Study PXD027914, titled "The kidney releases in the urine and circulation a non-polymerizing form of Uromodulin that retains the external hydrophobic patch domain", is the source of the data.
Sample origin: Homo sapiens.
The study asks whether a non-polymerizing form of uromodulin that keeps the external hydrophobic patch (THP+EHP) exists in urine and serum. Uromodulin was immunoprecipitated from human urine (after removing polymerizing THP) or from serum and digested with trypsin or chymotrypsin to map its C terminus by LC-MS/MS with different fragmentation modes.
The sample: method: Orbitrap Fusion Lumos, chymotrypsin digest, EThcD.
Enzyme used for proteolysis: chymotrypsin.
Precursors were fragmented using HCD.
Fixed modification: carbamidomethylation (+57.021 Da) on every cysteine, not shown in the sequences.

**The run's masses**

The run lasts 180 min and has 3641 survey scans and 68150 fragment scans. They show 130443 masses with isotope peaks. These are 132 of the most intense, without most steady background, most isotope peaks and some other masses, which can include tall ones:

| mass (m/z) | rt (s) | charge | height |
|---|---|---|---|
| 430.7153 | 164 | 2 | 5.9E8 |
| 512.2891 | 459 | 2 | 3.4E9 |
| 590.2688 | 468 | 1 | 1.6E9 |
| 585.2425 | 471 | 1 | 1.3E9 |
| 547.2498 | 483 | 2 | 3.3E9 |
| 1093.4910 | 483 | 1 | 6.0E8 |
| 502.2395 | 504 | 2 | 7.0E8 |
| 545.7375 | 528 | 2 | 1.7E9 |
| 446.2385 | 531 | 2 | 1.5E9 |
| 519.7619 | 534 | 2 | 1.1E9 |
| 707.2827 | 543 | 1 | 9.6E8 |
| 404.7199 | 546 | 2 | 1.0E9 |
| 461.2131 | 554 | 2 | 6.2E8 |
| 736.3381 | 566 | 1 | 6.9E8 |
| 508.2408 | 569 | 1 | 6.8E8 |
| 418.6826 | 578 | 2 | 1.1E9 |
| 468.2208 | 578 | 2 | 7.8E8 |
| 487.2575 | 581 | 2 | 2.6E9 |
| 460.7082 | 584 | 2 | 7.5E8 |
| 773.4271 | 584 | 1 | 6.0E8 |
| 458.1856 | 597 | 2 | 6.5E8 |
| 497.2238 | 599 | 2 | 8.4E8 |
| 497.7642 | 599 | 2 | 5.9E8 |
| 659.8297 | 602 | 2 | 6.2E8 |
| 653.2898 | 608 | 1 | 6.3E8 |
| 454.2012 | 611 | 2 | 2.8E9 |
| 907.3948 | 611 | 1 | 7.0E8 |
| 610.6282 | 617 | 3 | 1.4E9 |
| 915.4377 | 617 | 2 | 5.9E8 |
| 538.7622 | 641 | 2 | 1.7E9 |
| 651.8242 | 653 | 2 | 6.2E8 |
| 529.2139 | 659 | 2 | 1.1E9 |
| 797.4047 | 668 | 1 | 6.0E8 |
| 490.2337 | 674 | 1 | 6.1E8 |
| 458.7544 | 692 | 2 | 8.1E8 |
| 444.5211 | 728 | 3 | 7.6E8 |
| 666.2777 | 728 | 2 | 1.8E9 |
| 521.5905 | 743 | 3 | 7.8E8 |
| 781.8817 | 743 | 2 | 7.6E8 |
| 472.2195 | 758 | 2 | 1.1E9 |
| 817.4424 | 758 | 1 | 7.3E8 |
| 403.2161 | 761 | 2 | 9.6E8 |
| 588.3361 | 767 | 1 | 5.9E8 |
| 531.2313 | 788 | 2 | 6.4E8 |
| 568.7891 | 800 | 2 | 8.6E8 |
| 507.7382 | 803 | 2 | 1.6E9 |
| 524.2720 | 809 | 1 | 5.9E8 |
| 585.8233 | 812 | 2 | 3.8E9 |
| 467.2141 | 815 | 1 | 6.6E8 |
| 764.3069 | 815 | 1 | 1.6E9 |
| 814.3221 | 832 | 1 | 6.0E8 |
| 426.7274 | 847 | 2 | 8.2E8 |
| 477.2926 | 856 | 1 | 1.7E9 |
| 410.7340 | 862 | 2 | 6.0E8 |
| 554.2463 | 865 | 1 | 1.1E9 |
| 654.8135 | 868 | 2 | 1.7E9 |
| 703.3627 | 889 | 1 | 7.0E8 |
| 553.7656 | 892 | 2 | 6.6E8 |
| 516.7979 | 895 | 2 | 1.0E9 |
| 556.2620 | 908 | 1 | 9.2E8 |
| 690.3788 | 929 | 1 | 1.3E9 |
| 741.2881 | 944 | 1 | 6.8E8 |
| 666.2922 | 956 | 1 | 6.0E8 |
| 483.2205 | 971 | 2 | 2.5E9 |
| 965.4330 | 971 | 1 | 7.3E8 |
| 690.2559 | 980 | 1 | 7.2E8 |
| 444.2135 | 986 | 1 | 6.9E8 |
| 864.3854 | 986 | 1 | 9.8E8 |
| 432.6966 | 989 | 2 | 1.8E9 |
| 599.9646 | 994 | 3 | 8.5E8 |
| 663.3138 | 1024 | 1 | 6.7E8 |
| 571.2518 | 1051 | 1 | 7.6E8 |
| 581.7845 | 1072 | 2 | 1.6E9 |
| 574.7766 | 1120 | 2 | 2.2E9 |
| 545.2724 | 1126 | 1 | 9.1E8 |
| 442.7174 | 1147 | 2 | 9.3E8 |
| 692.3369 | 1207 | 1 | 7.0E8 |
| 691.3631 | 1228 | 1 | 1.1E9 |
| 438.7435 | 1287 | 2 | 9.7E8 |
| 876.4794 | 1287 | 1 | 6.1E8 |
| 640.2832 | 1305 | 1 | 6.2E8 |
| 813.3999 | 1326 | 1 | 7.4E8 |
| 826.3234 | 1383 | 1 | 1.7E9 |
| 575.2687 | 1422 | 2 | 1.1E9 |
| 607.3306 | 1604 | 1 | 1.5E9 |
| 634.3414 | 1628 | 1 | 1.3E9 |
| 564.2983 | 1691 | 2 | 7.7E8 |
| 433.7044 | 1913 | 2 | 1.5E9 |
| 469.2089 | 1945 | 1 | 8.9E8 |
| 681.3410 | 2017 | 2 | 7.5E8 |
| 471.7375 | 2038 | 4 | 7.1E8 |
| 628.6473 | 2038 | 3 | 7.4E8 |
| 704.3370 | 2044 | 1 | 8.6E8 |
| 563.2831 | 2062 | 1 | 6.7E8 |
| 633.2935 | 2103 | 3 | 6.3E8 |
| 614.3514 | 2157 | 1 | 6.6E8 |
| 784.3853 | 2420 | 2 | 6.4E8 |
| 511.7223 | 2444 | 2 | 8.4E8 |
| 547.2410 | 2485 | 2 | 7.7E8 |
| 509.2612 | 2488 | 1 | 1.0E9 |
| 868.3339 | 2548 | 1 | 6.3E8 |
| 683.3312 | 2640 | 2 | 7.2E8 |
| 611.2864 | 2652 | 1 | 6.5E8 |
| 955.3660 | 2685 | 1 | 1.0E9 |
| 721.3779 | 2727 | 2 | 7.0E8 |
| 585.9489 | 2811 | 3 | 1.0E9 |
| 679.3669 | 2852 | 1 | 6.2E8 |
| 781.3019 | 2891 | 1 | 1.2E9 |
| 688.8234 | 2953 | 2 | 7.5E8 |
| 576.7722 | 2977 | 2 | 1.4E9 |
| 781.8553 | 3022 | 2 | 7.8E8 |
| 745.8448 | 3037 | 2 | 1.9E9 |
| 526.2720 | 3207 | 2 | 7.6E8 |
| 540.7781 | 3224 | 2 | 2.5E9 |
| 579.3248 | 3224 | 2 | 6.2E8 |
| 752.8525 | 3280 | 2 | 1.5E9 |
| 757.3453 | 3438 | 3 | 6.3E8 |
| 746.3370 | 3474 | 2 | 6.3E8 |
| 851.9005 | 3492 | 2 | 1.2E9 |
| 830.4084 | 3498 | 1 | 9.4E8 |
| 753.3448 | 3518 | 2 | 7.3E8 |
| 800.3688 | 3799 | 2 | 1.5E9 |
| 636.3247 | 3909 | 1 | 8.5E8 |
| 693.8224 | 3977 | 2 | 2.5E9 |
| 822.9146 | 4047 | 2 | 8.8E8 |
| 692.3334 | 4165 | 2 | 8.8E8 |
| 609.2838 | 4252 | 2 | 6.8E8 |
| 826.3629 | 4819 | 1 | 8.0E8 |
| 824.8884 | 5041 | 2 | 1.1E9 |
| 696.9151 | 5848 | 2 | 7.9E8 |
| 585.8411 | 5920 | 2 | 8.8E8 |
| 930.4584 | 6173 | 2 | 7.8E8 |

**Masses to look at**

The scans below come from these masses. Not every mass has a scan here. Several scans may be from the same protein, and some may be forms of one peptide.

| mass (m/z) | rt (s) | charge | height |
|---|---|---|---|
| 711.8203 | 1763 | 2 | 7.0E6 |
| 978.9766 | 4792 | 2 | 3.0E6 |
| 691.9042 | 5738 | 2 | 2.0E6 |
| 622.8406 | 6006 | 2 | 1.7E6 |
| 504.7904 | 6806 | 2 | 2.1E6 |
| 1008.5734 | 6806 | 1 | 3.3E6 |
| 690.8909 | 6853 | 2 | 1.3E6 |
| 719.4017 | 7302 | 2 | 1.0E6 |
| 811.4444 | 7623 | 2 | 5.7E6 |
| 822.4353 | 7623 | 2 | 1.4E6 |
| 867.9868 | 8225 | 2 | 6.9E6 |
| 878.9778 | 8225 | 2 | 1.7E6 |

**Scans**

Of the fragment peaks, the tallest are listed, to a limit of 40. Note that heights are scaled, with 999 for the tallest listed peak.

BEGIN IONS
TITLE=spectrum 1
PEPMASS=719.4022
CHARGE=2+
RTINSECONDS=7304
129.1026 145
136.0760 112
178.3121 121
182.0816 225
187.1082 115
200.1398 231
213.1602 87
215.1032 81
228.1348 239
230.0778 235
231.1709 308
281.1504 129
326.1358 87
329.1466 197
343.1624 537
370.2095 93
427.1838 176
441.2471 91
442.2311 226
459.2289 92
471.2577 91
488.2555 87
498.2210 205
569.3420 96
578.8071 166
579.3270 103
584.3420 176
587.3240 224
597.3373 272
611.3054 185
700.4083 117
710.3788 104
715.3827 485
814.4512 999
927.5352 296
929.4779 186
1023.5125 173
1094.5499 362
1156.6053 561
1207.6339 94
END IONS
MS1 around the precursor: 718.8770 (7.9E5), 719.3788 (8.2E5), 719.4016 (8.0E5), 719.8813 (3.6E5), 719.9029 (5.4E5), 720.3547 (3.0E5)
Annotated peaks: 1094.5499 is b13, 231.1709 is y2, 597.3373 is b8, 1023.5125 is b12, 579.3270 is b8-H2O, 569.3420 is a8, 1207.6339 is b14, 370.2095 is b5, 441.2471 is b6, 213.1602 is y2-H2O
Putative peptide: GLAGAAGVPAEEAIVL
Assignment confidence: good
Competing matches: none

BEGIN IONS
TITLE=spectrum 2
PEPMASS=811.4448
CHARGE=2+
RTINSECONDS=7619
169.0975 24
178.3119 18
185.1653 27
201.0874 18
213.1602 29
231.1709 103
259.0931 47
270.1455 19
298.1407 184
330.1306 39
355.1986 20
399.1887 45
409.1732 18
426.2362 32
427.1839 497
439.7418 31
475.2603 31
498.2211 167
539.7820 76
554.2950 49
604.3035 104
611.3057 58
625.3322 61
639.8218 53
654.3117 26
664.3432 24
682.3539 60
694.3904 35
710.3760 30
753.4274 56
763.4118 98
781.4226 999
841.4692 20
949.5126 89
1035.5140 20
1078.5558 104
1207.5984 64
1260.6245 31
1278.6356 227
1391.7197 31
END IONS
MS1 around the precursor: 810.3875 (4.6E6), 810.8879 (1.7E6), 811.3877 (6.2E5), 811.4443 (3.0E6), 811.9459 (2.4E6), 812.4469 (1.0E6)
Compared with scan 1, the neutral mass is about 184.09 Da heavier. Recurring here: scan 1's y2. Shifted by that mass: scan 1's b5 to 554.2950 (b7 here), b6 to 625.3322 (b8 here), b8 to 781.4226 (b10 here), b12 to 1207.5984 (b14 here), b13 to 1278.6356 (b15 here).
Annotated peaks: 781.4226 is b10, 427.1839 is internal-PAEE, 1278.6356 is b15, 298.1407 is internal-PAE, 498.2211 is internal-PAEEA, 1078.5558 is b13, 231.1709 is y2, 763.4118 is b10-H2O, 949.5126 is b12, 1207.5984 is b14, 625.3322 is b8, 682.3539 is b9, 611.3057 is internal-PAEEAI, 753.4274 is a10, 554.2950 is b7, 259.0931 is internal-EE, 330.1306 is internal-AEE, 426.2362 is b5, 1391.7197 is b16, 1260.6245 is b15-H2O, 213.1602 is y2-H2O, 169.0975 is internal-PA, 664.3432 is b9-H2O, 841.4692 is y8, 355.1986 is b4, 201.0874 is internal-AE
Putative peptide: SPGLAGAAGVPAEEAIVL
Assignment confidence: good
Competing matches: PSGLAGAAGVPAEEAIVL, speculative
Two adjacent residues could be the other way round.

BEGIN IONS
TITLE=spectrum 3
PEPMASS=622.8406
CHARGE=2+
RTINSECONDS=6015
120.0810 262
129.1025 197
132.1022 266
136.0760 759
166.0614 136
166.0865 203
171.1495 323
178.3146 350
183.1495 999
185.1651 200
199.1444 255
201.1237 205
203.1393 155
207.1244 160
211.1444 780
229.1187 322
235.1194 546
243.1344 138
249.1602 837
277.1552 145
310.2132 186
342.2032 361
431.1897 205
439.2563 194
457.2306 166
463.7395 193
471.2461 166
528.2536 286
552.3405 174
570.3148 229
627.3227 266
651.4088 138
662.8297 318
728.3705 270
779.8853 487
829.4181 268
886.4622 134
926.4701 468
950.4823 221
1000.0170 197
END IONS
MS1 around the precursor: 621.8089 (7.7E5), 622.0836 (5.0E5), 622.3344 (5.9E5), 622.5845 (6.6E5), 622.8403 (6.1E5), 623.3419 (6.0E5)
Annotated peaks: 171.1495 is a2, 132.1022 is y1, 199.1444 is b2, 570.3148 is b5, 457.2306 is b4, 203.1393 is y2
Putative peptide: VVEELLGTSNAL
Assignment confidence: good
Competing matches: none

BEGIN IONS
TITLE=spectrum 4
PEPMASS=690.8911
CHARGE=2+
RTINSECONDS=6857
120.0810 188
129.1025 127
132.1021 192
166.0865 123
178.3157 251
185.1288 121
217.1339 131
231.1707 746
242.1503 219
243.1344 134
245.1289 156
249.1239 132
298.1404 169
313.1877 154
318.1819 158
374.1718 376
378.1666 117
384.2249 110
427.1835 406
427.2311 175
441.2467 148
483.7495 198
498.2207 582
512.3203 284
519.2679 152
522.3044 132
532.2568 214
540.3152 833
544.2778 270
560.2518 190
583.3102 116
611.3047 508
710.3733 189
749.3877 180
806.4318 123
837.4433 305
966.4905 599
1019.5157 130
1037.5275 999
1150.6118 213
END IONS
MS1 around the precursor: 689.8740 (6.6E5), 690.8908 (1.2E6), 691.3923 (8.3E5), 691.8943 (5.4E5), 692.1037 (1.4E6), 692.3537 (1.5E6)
Relative to scan 1, this peptide measures about 57.02 Da lighter. The peaks in common include that scan's y2. Moved by the same mass: scan 1's b5 to 313.1877 (b4 here), b6 to 384.2249 (b5 here), b8 to 540.3152 (b7 here), b12 to 966.4905 (b11 here), b13 to 1037.5275 (b12 here).
Annotated peaks: 1037.5275 is b12, 540.3152 is b7, 231.1707 is y2, 966.4905 is b11, 498.2207 is internal-PAEEA, 611.3047 is internal-PAEEAI, 427.1835 is internal-PAEE, 837.4433 is b10, 512.3203 is a7, 242.1503 is b3, 1150.6118 is b13, 132.1021 is y1, 298.1404 is internal-PAE, 313.1877 is b4, 441.2467 is b6, 522.3044 is b7-H2O, 1019.5157 is b12-H2O, 185.1288 is b2, 384.2249 is b5
Putative peptide: LAGAAGVPAEEAIVL
Assignment confidence: firm
Competing matches: none

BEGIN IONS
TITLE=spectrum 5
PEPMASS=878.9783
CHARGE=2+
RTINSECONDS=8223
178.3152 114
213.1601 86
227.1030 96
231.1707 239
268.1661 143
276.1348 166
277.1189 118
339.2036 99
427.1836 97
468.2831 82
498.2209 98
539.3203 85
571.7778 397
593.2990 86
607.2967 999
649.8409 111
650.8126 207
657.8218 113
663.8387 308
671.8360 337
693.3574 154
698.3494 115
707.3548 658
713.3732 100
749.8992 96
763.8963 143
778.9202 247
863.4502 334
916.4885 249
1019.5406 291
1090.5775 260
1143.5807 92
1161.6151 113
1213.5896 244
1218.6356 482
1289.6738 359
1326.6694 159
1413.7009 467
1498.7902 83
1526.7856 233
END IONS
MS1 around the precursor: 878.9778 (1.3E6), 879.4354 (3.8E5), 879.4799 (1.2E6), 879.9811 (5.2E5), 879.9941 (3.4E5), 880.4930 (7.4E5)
Annotated peaks: 1218.6356 is y13, 1413.7009 is b16, 1289.6738 is y14, 863.4502 is y8, 1019.5406 is y10, 1090.5775 is y11, 231.1707 is y2, 1526.7856 is b17, 268.1661 is internal-PGL, 1161.6151 is y12, 339.2036 is internal-PGLA, 213.1601 is y2-H2O, 539.3203 is b6, 1498.7902 is a17, 468.2831 is b5
Putative peptide: LSPGLAGAAGVPAEEAIVL and a sodium ion in place of a proton (+21.982 Da), position not fixed by the fragments
Assignment confidence: tentative
Competing matches: none

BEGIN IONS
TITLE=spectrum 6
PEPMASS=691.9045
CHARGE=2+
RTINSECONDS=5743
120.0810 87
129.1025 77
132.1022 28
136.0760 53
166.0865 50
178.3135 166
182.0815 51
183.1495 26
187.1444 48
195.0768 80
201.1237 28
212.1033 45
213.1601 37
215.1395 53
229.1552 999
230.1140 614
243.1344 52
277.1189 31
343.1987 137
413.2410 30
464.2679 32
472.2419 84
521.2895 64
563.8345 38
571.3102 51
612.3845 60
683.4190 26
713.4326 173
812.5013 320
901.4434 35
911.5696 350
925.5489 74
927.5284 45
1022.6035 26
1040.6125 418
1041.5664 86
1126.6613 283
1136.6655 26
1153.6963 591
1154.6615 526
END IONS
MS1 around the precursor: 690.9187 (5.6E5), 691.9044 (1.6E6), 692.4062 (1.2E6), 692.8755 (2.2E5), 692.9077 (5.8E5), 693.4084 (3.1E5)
Annotated peaks: 229.1552 is y2, 230.1140 is b2, 1153.6963 is y10, 1154.6615 is b10, 1040.6125 is y9, 911.5696 is y8, 812.5013 is y7, 1126.6613 is a10, 713.4326 is y6, 343.1987 is b3, 1041.5664 is b9, 472.2419 is b4, 521.2895 is b9++, 612.3845 is y5, 215.1395 is internal-LE-CO, 243.1344 is internal-LE, 571.3102 is b5, 212.1033 is b2-H2O, 927.5284 is b8, 464.2679 is b8++, 201.1237 is internal-VT, 132.1022 is y1, 1136.6655 is y10-NH3, 1022.6035 is y9-H2O
Putative peptide: TQLEVVTRNLPL
Assignment confidence: firm
Competing matches: none

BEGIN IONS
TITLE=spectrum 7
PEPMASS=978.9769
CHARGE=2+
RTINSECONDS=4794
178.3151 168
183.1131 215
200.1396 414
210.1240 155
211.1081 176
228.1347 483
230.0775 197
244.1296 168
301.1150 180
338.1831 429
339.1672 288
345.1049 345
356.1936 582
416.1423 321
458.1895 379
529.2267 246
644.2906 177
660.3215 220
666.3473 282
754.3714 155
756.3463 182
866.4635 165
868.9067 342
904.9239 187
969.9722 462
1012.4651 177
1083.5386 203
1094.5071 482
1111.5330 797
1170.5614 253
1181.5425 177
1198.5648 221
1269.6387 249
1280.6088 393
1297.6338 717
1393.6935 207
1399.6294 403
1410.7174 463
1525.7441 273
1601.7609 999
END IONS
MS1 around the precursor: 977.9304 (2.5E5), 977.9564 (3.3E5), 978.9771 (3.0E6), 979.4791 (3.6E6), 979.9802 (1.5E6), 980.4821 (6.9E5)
Annotated peaks: 1601.7609 is y15, 1111.5330 is b10, 1297.6338 is b12, 356.1936 is b3, 228.1347 is b2, 1094.5071 is b10-NH3, 1410.7174 is b13, 969.9722 is p-H2O++, 338.1831 is b3-H2O, 200.1396 is a2, 1280.6088 is b12-NH3, 458.1895 is internal-LDND, 345.1049 is internal-DND, 868.9067 is b16-H2O++, 416.1423 is internal-DNDA, 339.1672 is b3-NH3, 1525.7441 is b14, 1269.6387 is a12, 529.2267 is y5-H2O, 1198.5648 is b11, 660.3215 is y6, 1393.6935 is b13-NH3, 1083.5386 is a10, 230.0775 is internal-DN, 904.9239 is b17-NH3++, 301.1150 is internal-NDA, 1181.5425 is b11-NH3, 1012.4651 is b9, 211.1081 is b2-NH3, 754.3714 is b14-H2O++, 210.1240 is b2-H2O
Putative peptide: QVQPGDRCAVSVLDNDAL
Assignment confidence: good
Competing matches: none

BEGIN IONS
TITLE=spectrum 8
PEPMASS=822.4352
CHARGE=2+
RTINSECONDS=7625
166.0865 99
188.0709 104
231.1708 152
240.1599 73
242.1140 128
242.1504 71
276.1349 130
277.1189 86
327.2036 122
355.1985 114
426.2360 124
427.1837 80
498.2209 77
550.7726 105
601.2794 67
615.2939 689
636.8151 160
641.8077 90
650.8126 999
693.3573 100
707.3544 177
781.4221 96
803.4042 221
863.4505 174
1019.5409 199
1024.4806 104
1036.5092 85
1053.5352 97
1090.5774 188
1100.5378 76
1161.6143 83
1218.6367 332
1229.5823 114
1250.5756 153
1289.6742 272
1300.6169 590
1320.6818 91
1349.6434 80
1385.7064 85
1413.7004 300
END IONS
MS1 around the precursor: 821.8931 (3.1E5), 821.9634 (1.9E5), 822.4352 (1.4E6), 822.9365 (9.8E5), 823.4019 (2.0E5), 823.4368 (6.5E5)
Against scan 2, this peptide measures about 21.98 Da heavier. Shared peaks include scan 2's b4, b5, b10 and y2. Shifted by that mass: scan 2's b13 to 1100.5378, b14 to 1229.5823, b15 to 1300.6169, b16 to 1413.7004, y8 to 863.4505.
Annotated peaks: 1300.6169 is b15, 1218.6367 is y13, 1413.7004 is b16, 1289.6742 is y14, 1019.5409 is y10, 1090.5774 is y11, 863.4505 is y8, 231.1708 is y2, 242.1140 is b3, 426.2360 is b5, 327.2036 is a4, 355.1985 is b4, 1229.5823 is b14, 781.4221 is b10, 1385.7064 is a16, 1161.6143 is y12, 1100.5378 is b13, 242.1504 is internal-GLA
Putative peptide: SPGLAGAAGVPAEEAIVL plus a sodium ion in place of a proton (+21.982 Da), site not determined
Assignment confidence: good
Competing matches: none

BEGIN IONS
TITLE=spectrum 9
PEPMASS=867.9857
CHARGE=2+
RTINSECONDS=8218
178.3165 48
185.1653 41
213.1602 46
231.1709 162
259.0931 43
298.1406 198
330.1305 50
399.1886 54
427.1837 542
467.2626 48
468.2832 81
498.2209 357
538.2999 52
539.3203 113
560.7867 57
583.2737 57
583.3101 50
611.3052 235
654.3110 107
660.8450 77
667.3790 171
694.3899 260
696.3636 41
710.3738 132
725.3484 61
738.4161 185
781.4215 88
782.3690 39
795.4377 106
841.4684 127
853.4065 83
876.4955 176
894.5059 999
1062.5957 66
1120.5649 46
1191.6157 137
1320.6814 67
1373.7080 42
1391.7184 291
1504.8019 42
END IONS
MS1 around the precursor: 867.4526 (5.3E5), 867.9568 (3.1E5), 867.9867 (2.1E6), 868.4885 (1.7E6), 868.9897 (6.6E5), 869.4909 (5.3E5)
Against scan 2, this peptide measures about 113.08 Da heavier. The peaks in common include scan 2's y2 and y8. Shifted by that mass: that scan's b4 to 468.2832 (b5 here), b5 to 539.3203 (b6 here), b7 to 667.3790 (b8 here), b8 to 738.4161 (b9 here), b9 to 795.4377 (b10 here).
Annotated peaks: 894.5059 is b11, 427.1837 is internal-PAEE, 498.2209 is internal-PAEEA, 1391.7184 is b16, 611.3052 is internal-PAEEAI, 298.1406 is internal-PAE, 738.4161 is b9, 876.4955 is b11-H2O, 667.3790 is b8, 231.1709 is y2, 841.4684 is y8, 539.3203 is b6, 795.4377 is b10, 468.2832 is b5, 1320.6814 is b15, 1062.5957 is b13, 330.1305 is internal-AEE, 467.2626 is internal-PGLAGA, 213.1602 is y2-H2O, 259.0931 is internal-EE, 1504.8019 is b17, 1373.7080 is b16-H2O
Putative peptide: LSPGLAGAAGVPAEEAIVL
Assignment confidence: firm
Competing matches: none

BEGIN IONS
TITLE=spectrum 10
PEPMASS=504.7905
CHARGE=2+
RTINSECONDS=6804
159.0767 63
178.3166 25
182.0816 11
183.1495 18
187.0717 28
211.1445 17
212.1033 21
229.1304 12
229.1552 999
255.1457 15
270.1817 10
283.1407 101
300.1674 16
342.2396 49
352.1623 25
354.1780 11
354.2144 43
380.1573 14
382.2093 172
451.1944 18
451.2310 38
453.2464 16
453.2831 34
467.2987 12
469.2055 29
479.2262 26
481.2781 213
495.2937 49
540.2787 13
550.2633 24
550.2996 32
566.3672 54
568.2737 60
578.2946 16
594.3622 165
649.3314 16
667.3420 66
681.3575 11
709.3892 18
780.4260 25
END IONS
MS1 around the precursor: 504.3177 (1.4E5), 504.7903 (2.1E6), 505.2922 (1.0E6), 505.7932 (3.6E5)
Annotated peaks: 229.1552 is y2, 481.2781 is internal-PGGAVV, 382.2093 is internal-PGGAV, 283.1407 is internal-APGG, 667.3420 is b8, 159.0767 is a2, 568.2737 is b7, 342.2396 is y3, 469.2055 is b6, 187.0717 is b2, 780.4260 is b9, 550.2633 is b7-H2O, 212.1033 is internal-PGG, 451.1944 is b6-H2O, 211.1445 is y2-H2O, 649.3314 is b8-H2O, 380.1573 is b5-H2O, 540.2787 is a7, 270.1817 is internal-AVV
Putative peptide: DAPGGAVVLPL
Assignment confidence: firm
Competing matches: none

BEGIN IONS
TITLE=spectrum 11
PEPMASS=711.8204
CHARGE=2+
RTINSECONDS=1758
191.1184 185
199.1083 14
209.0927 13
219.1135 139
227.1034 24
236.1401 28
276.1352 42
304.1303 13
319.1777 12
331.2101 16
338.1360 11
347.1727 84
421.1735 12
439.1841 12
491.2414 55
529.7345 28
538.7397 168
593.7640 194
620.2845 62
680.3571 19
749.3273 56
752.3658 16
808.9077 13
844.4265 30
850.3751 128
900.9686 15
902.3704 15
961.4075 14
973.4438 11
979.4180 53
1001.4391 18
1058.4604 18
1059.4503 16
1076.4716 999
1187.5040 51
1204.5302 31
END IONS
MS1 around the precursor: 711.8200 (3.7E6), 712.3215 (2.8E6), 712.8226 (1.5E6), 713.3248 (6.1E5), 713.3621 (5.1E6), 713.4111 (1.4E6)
Annotated peaks: 1076.4716 is y9, 593.7640 is y10-H2O++, 191.1184 is a2, 538.7397 is y9++, 219.1135 is b2, 850.3751 is y7, 347.1727 is b3, 620.2845 is y5, 749.3273 is y6, 491.2414 is y4, 979.4180 is y8, 1187.5040 is y10-NH3, 276.1352 is internal-FQ, 1204.5302 is y10, 529.7345 is y9-H2O++, 227.1034 is internal-PE, 1058.4604 is y9-H2O, 331.2101 is y3, 1059.4503 is y9-NH3, 961.4075 is y8-H2O, 199.1083 is internal-PE-CO, 209.0927 is internal-PE-H2O, 319.1777 is a3
Putative peptide: AFQPETEECRVG
Assignment confidence: firm
Competing matches: none

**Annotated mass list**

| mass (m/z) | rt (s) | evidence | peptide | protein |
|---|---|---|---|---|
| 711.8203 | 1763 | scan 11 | AFQPETEECRVG | FREM2 |
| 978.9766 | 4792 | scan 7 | QVQPGDRCAVSVLDNDAL | FREM2 |
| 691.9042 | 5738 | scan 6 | TQLEVVTRNLPL | FREM2 |
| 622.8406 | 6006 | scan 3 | VVEELLGTSNAL | FREM2 |
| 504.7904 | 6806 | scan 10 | DAPGGAVVLPL | FREM2 |
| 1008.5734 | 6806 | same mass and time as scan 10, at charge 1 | DAPGGAVVLPL | FREM2 |
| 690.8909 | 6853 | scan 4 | LAGAAGVPAEEAIVL | FREM2 |
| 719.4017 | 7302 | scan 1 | GLAGAAGVPAEEAIVL | FREM2 |
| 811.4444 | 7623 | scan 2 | SPGLAGAAGVPAEEAIVL | FREM2 |
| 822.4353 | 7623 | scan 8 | SPGLAGAAGVPAEEAIVL and a sodium ion in place of a proton (+21.982 Da), position not fixed by the fragments | FREM2 |
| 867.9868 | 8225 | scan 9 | LSPGLAGAAGVPAEEAIVL | FREM2 |
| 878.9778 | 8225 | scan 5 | LSPGLAGAAGVPAEEAIVL and a sodium ion in place of a proton (+21.982 Da), position not fixed by the fragments (only a guess) | FREM2, if the peptide is right |

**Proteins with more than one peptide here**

- Scans 1, 2, 3, 4, 6, 7, 8, 9, 10 and 11: 9 peptides of FRAS1-related extracellular matrix protein 2 (FREM2, Q5SZK8). These scans cover residues 56-74, 98-115, 158-168, 177-200 and 208-219 of its 3169 residues. Scan 5 may belong here too.